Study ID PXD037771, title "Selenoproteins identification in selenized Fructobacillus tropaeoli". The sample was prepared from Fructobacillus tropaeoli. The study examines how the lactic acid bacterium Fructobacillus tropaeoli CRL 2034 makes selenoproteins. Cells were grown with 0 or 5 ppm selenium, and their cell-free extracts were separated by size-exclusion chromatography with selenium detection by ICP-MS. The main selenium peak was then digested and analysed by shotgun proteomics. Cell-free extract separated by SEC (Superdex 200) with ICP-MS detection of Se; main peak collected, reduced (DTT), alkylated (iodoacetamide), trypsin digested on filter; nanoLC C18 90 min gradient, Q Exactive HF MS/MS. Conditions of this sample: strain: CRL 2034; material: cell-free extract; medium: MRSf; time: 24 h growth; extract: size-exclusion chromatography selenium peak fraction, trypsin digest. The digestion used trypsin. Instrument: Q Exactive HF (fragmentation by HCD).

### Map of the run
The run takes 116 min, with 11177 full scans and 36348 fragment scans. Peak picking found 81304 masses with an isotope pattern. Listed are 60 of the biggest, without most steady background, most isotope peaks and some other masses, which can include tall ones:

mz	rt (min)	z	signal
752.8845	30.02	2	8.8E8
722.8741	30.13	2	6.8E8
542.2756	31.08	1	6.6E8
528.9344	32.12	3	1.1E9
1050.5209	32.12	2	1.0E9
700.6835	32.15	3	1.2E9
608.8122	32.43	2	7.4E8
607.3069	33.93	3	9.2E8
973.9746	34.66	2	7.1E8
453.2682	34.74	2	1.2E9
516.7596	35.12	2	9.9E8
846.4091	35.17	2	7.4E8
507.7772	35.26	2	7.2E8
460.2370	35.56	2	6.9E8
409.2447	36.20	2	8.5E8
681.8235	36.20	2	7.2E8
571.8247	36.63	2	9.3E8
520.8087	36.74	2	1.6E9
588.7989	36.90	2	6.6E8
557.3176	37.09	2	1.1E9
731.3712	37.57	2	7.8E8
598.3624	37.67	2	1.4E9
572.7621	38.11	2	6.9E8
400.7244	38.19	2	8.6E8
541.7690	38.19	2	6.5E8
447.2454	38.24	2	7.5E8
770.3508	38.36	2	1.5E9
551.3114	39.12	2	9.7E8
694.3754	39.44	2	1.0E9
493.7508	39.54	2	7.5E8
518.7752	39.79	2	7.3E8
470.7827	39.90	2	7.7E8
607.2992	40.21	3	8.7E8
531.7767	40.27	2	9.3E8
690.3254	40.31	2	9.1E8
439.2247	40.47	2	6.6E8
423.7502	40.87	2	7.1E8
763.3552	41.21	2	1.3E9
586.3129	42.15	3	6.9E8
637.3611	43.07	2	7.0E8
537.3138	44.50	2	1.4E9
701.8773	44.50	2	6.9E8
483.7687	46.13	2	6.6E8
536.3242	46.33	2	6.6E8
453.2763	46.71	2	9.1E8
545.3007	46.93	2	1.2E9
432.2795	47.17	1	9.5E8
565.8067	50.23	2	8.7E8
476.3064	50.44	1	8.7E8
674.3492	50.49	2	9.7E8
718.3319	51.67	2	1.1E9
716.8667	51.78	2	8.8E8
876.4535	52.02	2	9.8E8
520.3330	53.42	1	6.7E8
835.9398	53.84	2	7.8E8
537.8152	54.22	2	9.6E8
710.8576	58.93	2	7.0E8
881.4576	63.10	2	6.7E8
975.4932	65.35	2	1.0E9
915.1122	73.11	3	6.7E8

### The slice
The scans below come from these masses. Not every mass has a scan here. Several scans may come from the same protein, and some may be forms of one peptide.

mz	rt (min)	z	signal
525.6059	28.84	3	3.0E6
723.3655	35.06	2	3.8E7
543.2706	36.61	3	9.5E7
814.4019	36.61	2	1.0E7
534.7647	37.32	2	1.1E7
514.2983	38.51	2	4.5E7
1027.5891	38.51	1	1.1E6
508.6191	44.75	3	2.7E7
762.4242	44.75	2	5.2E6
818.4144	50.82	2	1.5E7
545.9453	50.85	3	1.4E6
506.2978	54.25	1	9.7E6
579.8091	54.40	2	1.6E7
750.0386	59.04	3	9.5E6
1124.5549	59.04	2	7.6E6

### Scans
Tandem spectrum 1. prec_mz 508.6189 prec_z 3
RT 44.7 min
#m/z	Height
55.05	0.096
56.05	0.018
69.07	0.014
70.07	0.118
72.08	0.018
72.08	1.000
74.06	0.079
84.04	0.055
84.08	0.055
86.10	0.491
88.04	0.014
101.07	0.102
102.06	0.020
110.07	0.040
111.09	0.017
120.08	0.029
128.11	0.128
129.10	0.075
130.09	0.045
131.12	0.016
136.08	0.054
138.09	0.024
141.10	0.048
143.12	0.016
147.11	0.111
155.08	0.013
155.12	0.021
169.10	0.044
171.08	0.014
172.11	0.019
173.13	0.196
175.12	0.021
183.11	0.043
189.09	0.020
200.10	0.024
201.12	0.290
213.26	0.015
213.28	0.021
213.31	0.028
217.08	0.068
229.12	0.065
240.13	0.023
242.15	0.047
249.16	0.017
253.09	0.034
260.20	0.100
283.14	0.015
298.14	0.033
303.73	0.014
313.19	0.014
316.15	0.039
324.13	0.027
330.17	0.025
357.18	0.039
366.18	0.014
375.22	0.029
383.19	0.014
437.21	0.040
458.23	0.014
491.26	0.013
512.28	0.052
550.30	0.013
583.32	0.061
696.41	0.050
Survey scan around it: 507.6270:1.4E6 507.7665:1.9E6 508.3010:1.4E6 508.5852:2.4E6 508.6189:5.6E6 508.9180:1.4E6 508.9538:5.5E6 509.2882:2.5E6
Best candidate: VTDIQATVLAHDIK
Assignment confidence: high, 99%
Protein: Ribonuclease Y (rny, A0A3F3HFS2)
Fragment assignments: imm V at 72.08 | y1²⁺ at 74.06 | imm Q-NH3 at 84.04 | imm K-NH3 at 84.08 | imm L/I at 86.10 | imm D at 88.04 | imm Q at 101.07 | imm H at 110.07 | y1-H2O at 129.10 | y1-NH3 at 130.09 | y1 at 147.11 | int(QA-CO) at 172.11 | a2 at 173.13 | b2-H2O at 183.11 | int(TD-CO) at 189.09 | int(QA) at 200.10 | b2 at 201.12 | int(TD) at 217.08 | int(DI) at 229.12 | int(IQ) at 242.15 | int(HD) at 253.09 | y2 at 260.20 | b3-H2O at 298.14 | int(IQA) at 313.19 | b3 at 316.15 | int(AHD) at 324.13 | int(TDI) at 330.17 | int(DIQ) at 357.18 | int(HDI) at 366.18 | y3 at 375.22 | int(LAHD) at 437.21 | y4 at 512.28 | y5 at 583.32 | y6 at 696.41

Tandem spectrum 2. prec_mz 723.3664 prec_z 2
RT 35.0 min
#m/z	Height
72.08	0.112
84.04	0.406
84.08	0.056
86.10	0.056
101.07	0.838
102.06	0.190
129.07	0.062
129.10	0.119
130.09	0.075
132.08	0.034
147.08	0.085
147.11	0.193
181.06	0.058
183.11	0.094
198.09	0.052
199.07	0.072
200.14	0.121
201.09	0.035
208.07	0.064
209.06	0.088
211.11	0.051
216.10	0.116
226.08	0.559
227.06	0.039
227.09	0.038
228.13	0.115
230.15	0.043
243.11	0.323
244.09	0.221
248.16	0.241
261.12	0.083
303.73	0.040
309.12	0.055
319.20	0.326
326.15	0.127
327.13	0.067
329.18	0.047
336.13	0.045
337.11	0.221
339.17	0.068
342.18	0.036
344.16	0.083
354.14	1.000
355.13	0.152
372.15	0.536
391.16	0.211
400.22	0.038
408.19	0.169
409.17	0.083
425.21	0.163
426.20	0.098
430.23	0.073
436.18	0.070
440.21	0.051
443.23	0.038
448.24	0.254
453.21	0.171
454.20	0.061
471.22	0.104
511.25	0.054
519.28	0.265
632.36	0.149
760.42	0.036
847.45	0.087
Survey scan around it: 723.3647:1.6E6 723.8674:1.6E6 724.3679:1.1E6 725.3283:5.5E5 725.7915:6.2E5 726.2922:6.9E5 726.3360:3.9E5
Best candidate: ENQVQSQLAEATK
Assignment confidence: high, 99%
Protein: Ribonuclease Y (rny, A0A3F3HFS2)
Fragment assignments: imm V at 72.08 | imm E-H2O at 84.04 | imm K-NH3 at 84.08 | imm L/I at 86.10 | imm Q at 101.07 | a1 at 102.06 | y1-H2O at 129.10 | y1-NH3 at 130.09 | y1 at 147.11 | int(QV-CO) at 200.14 | int(AE) at 201.09 | a2 at 216.10 | b2-H2O at 226.08 | int(QV) at 228.13 | y2-H2O at 230.15 | int(NQ) at 243.11 | b2 at 244.09 | y2 at 248.16 | y3 at 319.20 | int(SQL) at 329.18 | int(NQV) at 342.18 | a3 at 344.16 | b3-H2O at 354.14 | b3 at 372.15 | y4-H2O at 430.23 | a4 at 443.23 | y4 at 448.24 | b4-H2O at 453.21 | b4 at 471.22 | y5 at 519.28 | y6 at 632.36 | y7 at 760.42 | y8 at 847.45

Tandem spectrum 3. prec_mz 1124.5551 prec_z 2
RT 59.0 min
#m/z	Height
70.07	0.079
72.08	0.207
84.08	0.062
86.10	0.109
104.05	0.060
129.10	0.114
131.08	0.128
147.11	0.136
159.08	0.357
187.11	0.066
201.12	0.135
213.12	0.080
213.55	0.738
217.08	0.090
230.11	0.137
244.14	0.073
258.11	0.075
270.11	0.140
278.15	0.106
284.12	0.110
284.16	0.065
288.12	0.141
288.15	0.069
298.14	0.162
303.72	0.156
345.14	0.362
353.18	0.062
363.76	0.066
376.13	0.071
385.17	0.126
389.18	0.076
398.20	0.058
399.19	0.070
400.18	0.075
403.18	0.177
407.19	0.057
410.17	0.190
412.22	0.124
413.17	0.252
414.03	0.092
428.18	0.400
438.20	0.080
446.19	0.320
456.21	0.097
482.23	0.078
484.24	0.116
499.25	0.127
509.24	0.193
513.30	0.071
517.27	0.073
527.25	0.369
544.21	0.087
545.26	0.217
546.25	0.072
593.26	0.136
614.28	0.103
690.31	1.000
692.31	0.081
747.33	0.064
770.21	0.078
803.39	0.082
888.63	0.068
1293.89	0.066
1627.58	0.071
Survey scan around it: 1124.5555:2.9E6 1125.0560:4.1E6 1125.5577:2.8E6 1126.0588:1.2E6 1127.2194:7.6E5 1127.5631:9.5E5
Best candidate: SAADTVSDVTVSVVNLPGEEMK
Assignment confidence: high, 99%
Protein: Ribonuclease Y (rny, A0A3F3HFS2)
Fragment assignments: imm P at 70.07 | imm V at 72.08 | imm K-NH3 at 84.08 | imm L/I at 86.10 | imm M at 104.05 | y1-H2O at 129.10 | a2 at 131.08 | y1 at 147.11 | b2 at 159.08 | int(VS) at 187.11 | int(TV) at 201.12 | int(DT) at 217.08 | b3 at 230.11 | int(AAD) at 258.11 | int(ADT-H2O) at 270.11 | y2 at 278.15 | int(PGE) at 284.12 | int(ADT) at 288.12 | int(TVS) at 288.15 | b4 at 345.14 | y3-H2O at 389.18 | int(DTVS) at 403.18 | y3 at 407.19 | int(PGEE) at 413.17 | b5-H2O at 428.18 | b5 at 446.19 | b6-H2O at 527.25 | int(PGEEM) at 544.21 | b6 at 545.26 | y5 at 593.26 | b7-H2O at 614.28 | y6 at 690.31 | b8 at 747.33 | y7 at 803.39

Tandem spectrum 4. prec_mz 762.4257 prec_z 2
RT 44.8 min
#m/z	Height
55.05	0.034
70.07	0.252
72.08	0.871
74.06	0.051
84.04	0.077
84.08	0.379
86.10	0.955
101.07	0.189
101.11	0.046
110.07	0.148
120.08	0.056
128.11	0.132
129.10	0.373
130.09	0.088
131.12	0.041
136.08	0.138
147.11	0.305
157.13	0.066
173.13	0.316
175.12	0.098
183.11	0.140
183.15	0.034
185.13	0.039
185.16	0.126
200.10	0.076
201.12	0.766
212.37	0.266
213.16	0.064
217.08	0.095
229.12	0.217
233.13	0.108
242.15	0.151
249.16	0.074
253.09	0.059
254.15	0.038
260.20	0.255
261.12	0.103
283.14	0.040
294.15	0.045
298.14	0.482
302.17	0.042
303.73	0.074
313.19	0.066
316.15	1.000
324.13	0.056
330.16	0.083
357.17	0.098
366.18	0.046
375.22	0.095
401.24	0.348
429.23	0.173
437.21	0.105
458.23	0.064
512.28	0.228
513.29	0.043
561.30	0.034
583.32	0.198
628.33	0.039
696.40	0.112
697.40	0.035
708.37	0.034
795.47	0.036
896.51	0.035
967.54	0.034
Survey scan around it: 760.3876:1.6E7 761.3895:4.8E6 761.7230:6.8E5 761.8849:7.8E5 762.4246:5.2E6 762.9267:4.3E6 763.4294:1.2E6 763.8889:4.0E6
The same neutral mass as scan 1, at another charge and at about the same time. Shared peaks include that scan's b2, b3, y1, y2, y3, y4, y5 and y6.
Best candidate: VTDIQATVLAHDIK
Assignment confidence: high, 99%
Protein: Ribonuclease Y (rny, A0A3F3HFS2)
Fragment assignments: imm V at 72.08 | imm T at 74.06 | imm Q-NH3 at 84.04 | imm K-NH3 at 84.08 | imm L/I at 86.10 | imm Q at 101.07 | imm K at 101.11 | imm H at 110.07 | y1-H2O at 129.10 | y1-NH3 at 130.09 | y1 at 147.11 | int(LA-CO) at 157.13 | a2 at 173.13 | b2-H2O at 183.11 | int(LA) at 185.13 | int(VL-CO) at 185.16 | int(QA) at 200.10 | b2 at 201.12 | int(VL) at 213.16 | int(TD) at 217.08 | int(DI) at 229.12 | int(IQ) at 242.15 | int(HD) at 253.09 | y2 at 260.20 | b3-H2O at 298.14 | int(IQA) at 313.19 | b3 at 316.15 | int(AHD) at 324.13 | int(TDI) at 330.16 | int(DIQ) at 357.17 | int(HDI) at 366.18 | y3 at 375.22 | a4 at 401.24 | b4 at 429.23 | int(LAHD) at 437.21 | int(TDIQ) at 458.23 | y4 at 512.28 | y5 at 583.32 | b6 at 628.33 | y6 at 696.40 | y7 at 795.47

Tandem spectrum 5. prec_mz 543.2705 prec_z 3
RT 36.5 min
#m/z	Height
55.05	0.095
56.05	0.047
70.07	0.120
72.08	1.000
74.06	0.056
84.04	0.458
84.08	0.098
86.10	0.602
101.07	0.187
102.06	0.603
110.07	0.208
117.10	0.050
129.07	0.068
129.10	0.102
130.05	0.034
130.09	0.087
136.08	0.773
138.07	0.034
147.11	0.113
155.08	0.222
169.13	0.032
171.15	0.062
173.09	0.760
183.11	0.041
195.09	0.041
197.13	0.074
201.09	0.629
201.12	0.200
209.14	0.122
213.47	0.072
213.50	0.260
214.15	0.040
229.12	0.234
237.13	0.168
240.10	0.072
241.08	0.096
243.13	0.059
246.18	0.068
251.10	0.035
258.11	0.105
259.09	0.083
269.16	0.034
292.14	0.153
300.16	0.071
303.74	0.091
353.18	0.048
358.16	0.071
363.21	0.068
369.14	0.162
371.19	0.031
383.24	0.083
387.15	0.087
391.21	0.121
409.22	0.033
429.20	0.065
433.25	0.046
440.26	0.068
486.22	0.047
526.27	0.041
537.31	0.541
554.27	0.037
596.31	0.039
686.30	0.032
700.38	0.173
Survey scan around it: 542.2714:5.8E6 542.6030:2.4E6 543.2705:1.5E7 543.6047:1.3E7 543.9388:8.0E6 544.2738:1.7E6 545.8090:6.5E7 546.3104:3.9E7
Best candidate: AEVEEQLEYPGHVK
Assignment confidence: high, 99%
Protein: Ribonuclease Y (rny, A0A3F3HFS2)
Fragment assignments: imm P at 70.07 | imm V at 72.08 | y1²⁺ at 74.06 | imm E-H2O at 84.04 | imm K-NH3 at 84.08 | imm L/I at 86.10 | imm Q at 101.07 | imm E at 102.06 | imm H at 110.07 | y1-H2O at 129.10 | y1-NH3 at 130.09 | imm Y at 136.08 | y1 at 147.11 | int(PG) at 155.08 | a2 at 173.09 | int(GH) at 195.09 | b2 at 201.09 | int(EV-CO) at 201.12 | int(HV-CO) at 209.14 | int(EV) at 229.12 | int(HV) at 237.13 | int(EQ-H2O) at 240.10 | int(EE-H2O) at 241.08 | int(LE) at 243.13 | y2 at 246.18 | int(EQ) at 258.11 | int(EE) at 259.09 | y5²⁺ at 269.16 | int(PGH) at 292.14 | b3 at 300.16 | int(EQL-H2O) at 353.18 | int(EVE) at 358.16 | int(EEQ-H2O) at 369.14 | int(EQL) at 371.19 | y3 at 383.24 | int(EEQ) at 387.15 | int(PGHV) at 391.21 | b4 at 429.20 | y4 at 440.26 | int(VEEQ) at 486.22 | y5 at 537.31 | b6 at 686.30 | y6 at 700.38

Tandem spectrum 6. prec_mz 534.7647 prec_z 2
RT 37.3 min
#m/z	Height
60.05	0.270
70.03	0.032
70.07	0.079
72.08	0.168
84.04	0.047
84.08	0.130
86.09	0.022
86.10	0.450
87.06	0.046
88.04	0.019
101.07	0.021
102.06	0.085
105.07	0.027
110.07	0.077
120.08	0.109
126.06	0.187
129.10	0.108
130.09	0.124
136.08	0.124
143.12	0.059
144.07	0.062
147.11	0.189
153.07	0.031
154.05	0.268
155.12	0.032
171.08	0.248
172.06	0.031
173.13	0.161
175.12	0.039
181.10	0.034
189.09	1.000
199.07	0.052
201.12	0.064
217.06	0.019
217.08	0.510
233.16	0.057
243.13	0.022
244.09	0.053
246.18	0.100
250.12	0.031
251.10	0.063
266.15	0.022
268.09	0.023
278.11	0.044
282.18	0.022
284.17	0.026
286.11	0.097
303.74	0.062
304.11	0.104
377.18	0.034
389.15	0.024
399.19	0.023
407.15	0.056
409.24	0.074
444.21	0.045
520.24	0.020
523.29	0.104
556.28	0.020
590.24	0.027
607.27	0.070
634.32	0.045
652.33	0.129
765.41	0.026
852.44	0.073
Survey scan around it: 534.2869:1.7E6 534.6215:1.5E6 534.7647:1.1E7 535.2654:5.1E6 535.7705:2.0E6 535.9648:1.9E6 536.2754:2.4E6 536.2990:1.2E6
Best candidate: SESLENYVK
Assignment confidence: high, 99%
Protein: Ribonuclease Y (rny, A0A3F3HFS2)
Fragment assignments: a1 at 60.05 | imm V at 72.08 | imm E-H2O at 84.04 | imm K-NH3 at 84.08 | imm L/I at 86.10 | imm N at 87.06 | imm E at 102.06 | y1-H2O at 129.10 | y1-NH3 at 130.09 | imm Y at 136.08 | y1 at 147.11 | int(SL-CO) at 173.13 | a2 at 189.09 | b2-H2O at 199.07 | int(SL) at 201.12 | b2 at 217.08 | int(LE) at 243.13 | int(EN) at 244.09 | y2 at 246.18 | int(NY-CO) at 250.12 | int(NY) at 278.11 | b3-H2O at 286.11 | b3 at 304.11 | int(NYV) at 377.18 | int(ENY-H2O) at 389.15 | b4-H2O at 399.19 | int(ENY) at 407.15 | y3 at 409.24 | int(SLEN) at 444.21 | int(LENY) at 520.24 | y4 at 523.29 | y5-H2O at 634.32 | y5 at 652.33 | y6 at 765.41 | y7 at 852.44

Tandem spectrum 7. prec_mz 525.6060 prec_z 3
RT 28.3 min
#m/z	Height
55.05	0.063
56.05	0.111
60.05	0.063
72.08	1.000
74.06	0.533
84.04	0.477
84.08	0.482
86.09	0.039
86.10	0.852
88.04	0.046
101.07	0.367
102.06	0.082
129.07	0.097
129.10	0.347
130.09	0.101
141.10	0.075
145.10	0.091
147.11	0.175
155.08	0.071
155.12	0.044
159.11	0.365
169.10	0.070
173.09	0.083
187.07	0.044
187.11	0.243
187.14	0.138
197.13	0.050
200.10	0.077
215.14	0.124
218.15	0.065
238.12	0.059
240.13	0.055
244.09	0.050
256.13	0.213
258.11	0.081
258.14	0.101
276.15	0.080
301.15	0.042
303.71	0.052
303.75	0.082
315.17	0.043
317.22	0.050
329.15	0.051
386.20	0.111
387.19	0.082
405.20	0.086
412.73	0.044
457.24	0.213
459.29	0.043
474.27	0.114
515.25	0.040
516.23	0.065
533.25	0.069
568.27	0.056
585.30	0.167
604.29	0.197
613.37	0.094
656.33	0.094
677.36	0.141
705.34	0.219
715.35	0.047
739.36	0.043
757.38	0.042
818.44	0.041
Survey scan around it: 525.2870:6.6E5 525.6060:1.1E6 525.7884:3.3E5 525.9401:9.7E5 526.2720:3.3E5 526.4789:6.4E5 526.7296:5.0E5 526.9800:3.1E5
Best candidate: KADAAQATLTAQEEK
Assignment confidence: high, 99%
Protein: Ribonuclease Y (rny, A0A3F3HFS2)
Fragment assignments: y1²⁺ at 74.06 | imm E-H2O at 84.04 | imm K-NH3 at 84.08 | imm L/I at 86.10 | imm D at 88.04 | imm Q at 101.07 | imm E at 102.06 | y1-H2O at 129.10 | y1-NH3 at 130.09 | y1 at 147.11 | int(ADA) at 258.11 | y2-H2O at 258.14 | y2 at 276.15 | int(QAT) at 301.15 | b3 at 315.17 | int(AQE) at 329.15 | b4 at 386.20 | y3-H2O at 387.19 | y3 at 405.20 | b5 at 457.24 | y4-H2O at 515.25 | y4-NH3 at 516.23 | y4 at 533.25 | b6-NH3 at 568.27 | b6 at 585.30 | y5 at 604.29 | b7 at 656.33 | y6 at 705.34 | y14-NH3²⁺ at 715.35 | b8-H2O at 739.36 | b8 at 757.38 | y7 at 818.44

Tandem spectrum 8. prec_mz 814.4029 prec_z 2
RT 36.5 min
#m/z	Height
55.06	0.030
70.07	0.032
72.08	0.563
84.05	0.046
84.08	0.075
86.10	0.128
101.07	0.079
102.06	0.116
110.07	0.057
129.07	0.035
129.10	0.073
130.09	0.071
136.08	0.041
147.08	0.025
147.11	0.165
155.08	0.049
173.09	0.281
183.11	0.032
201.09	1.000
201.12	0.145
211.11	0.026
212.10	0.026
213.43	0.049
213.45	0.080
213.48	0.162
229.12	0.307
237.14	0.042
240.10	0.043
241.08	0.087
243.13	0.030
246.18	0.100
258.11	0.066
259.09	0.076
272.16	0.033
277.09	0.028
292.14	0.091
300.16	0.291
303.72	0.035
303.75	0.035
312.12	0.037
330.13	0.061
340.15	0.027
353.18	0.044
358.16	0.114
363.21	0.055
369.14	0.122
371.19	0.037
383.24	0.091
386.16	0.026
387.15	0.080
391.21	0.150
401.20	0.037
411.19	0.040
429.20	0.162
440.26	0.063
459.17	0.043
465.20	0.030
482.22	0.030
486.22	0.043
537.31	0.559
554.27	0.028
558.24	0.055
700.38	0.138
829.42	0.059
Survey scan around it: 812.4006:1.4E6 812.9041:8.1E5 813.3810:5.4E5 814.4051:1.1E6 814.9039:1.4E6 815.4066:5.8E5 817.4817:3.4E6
Same neutral mass as scan 5, at another charge and at about the same time. Shared peaks include that scan's b3, b4, y1, y2, y3, y4, y5 and y6.
Best candidate: AEVEEQLEYPGHVK
Assignment confidence: high, 99%
Protein: Ribonuclease Y (rny, A0A3F3HFS2)
Fragment assignments: imm P at 70.07 | imm V at 72.08 | imm E-H2O at 84.05 | imm K-NH3 at 84.08 | imm L/I at 86.10 | imm Q at 101.07 | imm E at 102.06 | imm H at 110.07 | y1-H2O at 129.10 | y1-NH3 at 130.09 | imm Y at 136.08 | y1 at 147.11 | int(PG) at 155.08 | a2 at 173.09 | b2 at 201.09 | int(EV-H2O) at 211.11 | int(EV) at 229.12 | int(HV) at 237.14 | int(EQ-H2O) at 240.10 | int(EE-H2O) at 241.08 | int(LE) at 243.13 | y2 at 246.18 | int(EQ) at 258.11 | int(EE) at 259.09 | int(PGH) at 292.14 | b3 at 300.16 | int(EVE-H2O) at 340.15 | int(EQL-H2O) at 353.18 | int(EVE) at 358.16 | int(EEQ-H2O) at 369.14 | int(EQL) at 371.19 | y3 at 383.24 | int(EEQ) at 387.15 | int(PGHV) at 391.21 | a4 at 401.20 | b4-H2O at 411.19 | b4 at 429.20 | y4 at 440.26 | int(VEEQ) at 486.22 | y5 at 537.31 | b5 at 558.24 | y6 at 700.38 | y7 at 829.42

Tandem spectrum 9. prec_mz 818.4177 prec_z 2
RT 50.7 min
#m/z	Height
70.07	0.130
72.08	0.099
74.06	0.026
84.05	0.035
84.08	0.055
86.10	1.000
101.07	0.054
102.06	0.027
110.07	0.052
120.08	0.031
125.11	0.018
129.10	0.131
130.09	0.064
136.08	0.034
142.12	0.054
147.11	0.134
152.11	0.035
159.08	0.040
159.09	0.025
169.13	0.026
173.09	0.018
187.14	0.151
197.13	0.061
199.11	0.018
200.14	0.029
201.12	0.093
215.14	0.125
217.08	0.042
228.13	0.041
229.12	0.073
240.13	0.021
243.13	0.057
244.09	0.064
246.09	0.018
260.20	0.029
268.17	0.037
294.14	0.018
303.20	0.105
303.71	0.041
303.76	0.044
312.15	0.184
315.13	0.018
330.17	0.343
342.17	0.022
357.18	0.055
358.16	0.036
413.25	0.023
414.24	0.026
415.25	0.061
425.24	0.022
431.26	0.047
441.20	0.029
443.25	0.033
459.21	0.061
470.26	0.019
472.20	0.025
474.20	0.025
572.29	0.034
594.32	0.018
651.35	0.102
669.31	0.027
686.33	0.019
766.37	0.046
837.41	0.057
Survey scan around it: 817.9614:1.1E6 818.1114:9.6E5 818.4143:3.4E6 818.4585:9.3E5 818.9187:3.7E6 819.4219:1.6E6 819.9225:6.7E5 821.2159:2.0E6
Best candidate: LTDLENIADGYQGVK
Assignment confidence: high, 99%
Protein: Ribonuclease Y (rny, A0A3F3HFS2)
Fragment assignments: imm V at 72.08 | imm T at 74.06 | imm E-H2O at 84.05 | imm K-NH3 at 84.08 | imm L/I at 86.10 | imm Q at 101.07 | imm E at 102.06 | y1-H2O at 129.10 | y1-NH3 at 130.09 | imm Y at 136.08 | y1 at 147.11 | a2 at 187.14 | b2-H2O at 197.13 | int(NI-CO) at 200.14 | int(DL-CO) at 201.12 | b2 at 215.14 | int(TD) at 217.08 | int(NI) at 228.13 | int(DL) at 229.12 | int(LE) at 243.13 | int(EN) at 244.09 | y3 at 303.20 | b3-H2O at 312.15 | b3 at 330.17 | int(LEN) at 357.18 | int(DLE) at 358.16 | y4-H2O at 413.25 | y4-NH3 at 414.24 | a4 at 415.25 | b4-H2O at 425.24 | y4 at 431.26 | b4 at 443.25 | int(TDLE) at 459.21 | int(LENI) at 470.26 | int(DLEN) at 472.20 | b5 at 572.29 | y5 at 594.32 | y6 at 651.35 | b6-NH3 at 669.31 | b6 at 686.33 | y7 at 766.37 | y8 at 837.41

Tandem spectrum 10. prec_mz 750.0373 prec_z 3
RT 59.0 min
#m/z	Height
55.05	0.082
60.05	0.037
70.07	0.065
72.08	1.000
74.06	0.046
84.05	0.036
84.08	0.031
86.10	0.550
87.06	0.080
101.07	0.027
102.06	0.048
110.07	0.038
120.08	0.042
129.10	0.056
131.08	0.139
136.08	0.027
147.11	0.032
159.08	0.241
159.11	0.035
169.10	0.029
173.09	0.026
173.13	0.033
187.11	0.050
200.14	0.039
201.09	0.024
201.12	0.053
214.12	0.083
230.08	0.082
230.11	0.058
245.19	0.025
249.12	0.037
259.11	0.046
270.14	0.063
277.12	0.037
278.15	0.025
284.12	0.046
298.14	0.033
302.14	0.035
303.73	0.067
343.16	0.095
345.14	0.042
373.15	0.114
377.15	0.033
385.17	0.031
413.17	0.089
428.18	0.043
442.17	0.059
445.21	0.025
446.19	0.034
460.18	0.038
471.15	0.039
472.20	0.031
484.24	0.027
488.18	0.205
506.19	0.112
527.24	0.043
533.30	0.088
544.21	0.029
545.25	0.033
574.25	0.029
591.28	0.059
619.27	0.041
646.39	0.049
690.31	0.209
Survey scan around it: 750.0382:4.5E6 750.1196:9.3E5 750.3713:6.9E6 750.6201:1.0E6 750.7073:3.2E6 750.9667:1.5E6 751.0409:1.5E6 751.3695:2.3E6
The same neutral mass as scan 3, in a different charge state and at about the same time. Shared peaks include scan 3's b2, b3, b4, b5, b6, y1, y2 and y6.
Best candidate: SAADTVSDVTVSVVNLPGEEMK
Assignment confidence: fairly high, 90%
Protein: Ribonuclease Y (rny, A0A3F3HFS2)
Fragment assignments: a1 at 60.05 | imm P at 70.07 | imm V at 72.08 | y1²⁺ at 74.06 | imm E-H2O at 84.05 | imm K-NH3 at 84.08 | imm L/I at 86.10 | imm N at 87.06 | imm E at 102.06 | y1-H2O at 129.10 | a2 at 131.08 | y1 at 147.11 | b2 at 159.08 | int(VS-CO) at 159.11 | int(VS-H2O) at 169.10 | int(TV-CO) at 173.13 | int(VS) at 187.11 | int(TV) at 201.12 | int(VN) at 214.12 | b3 at 230.11 | y2 at 278.15 | int(PGE) at 284.12 | int(VSD) at 302.14 | b4 at 345.14 | int(PGEE) at 413.17 | b5-H2O at 428.18 | b5 at 446.19 | b6-H2O at 527.24 | int(PGEEM) at 544.21 | b6 at 545.25 | y6 at 690.31

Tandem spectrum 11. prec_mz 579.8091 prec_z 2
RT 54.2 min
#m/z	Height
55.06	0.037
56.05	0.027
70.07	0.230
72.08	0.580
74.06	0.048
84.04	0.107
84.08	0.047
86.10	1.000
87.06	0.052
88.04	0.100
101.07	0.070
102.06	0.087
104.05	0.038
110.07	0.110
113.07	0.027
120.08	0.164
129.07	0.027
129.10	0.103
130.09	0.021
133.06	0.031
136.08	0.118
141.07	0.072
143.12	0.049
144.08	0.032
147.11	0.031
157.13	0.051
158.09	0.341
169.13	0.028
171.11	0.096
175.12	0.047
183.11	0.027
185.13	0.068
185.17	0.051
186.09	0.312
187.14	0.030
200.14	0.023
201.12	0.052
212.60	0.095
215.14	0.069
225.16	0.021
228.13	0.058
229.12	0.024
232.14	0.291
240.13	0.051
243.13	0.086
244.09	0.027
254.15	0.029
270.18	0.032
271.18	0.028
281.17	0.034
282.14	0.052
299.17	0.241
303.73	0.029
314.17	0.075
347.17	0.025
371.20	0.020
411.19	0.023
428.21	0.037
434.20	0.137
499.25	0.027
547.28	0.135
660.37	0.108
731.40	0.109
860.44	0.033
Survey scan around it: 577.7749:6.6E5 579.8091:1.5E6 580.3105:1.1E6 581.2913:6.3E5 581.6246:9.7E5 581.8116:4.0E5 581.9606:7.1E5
Best candidate: NALEALISDGR
Assignment confidence: high, 99%
Protein: Ribonuclease Y (rny, A0A3F3HFS2)
Fragment assignments: imm E-H2O at 84.04 | imm L/I at 86.10 | a1 at 87.06 | imm D at 88.04 | imm E at 102.06 | int(AL-CO) at 157.13 | a2 at 158.09 | y1 at 175.12 | int(IS-H2O) at 183.11 | int(AL) at 185.13 | b2 at 186.09 | int(IS) at 201.12 | int(LE-CO) at 215.14 | y2 at 232.14 | int(LE) at 243.13 | a3 at 271.18 | b3-NH3 at 282.14 | b3 at 299.17 | int(ALE) at 314.17 | y3 at 347.17 | b4-NH3 at 411.19 | b4 at 428.21 | y4 at 434.20 | b5 at 499.25 | y5 at 547.28 | y6 at 660.37 | y7 at 731.40 | y8 at 860.44

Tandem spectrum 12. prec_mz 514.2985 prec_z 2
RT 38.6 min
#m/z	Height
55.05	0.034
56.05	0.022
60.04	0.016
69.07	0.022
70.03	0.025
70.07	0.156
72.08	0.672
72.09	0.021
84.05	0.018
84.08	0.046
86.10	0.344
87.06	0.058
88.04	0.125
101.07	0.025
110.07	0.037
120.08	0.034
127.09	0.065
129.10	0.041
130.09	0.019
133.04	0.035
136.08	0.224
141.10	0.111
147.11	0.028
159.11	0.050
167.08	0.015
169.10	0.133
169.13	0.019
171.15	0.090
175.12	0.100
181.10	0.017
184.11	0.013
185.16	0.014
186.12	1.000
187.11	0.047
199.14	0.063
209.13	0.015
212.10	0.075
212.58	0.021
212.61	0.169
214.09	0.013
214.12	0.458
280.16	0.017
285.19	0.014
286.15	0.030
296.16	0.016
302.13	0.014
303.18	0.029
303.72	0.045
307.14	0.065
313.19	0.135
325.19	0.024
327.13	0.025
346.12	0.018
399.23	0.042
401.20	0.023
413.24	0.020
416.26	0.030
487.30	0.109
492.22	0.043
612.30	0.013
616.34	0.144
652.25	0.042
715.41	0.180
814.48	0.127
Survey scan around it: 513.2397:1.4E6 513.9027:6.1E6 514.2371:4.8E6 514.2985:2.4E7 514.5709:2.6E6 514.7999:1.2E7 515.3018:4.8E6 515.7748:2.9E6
Best candidate: NVVVEAIQR
Assignment confidence: high, 99%
Protein: Ribonuclease Y (rny, A0A3F3HFS2)
Fragment assignments: imm V at 72.08 | imm E-H2O at 84.05 | imm L/I at 86.10 | a1 at 87.06 | imm Q at 101.07 | int(VV-CO) at 171.15 | y1 at 175.12 | a2 at 186.12 | int(VV) at 199.14 | b2 at 214.12 | a3 at 285.19 | y2-NH3 at 286.15 | b3-NH3 at 296.16 | y2 at 303.18 | b3 at 313.19 | int(VEAI) at 413.24 | y3 at 416.26 | y4 at 487.30 | y5 at 616.34 | y6 at 715.41 | y7 at 814.48

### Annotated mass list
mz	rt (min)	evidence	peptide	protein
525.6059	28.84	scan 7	KADAAQATLTAQEEK	rny
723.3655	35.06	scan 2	ENQVQSQLAEATK	rny
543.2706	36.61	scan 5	AEVEEQLEYPGHVK	rny
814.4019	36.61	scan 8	AEVEEQLEYPGHVK	rny
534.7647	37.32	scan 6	SESLENYVK	rny
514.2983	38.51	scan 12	NVVVEAIQR	rny
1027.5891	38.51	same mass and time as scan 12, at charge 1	NVVVEAIQR	rny
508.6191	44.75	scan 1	VTDIQATVLAHDIK	rny
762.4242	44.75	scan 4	VTDIQATVLAHDIK	rny
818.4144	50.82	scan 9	LTDLENIADGYQGVK	rny
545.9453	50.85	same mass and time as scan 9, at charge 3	LTDLENIADGYQGVK	rny
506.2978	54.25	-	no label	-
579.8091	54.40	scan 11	NALEALISDGR	rny
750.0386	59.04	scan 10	SAADTVSDVTVSVVNLPGEEMK	rny
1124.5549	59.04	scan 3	SAADTVSDVTVSVVNLPGEEMK	rny

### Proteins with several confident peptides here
- Scans 1, 2, 3, 4, 5, 6, 7, 8, 9, 10, 11 and 12: 9 peptides of Ribonuclease Y (rny, A0A3F3HFS2). These scans cover residues 114-141, 190-220, 266-276, 433-441, 443-457 and 477-504 of its 518 residues.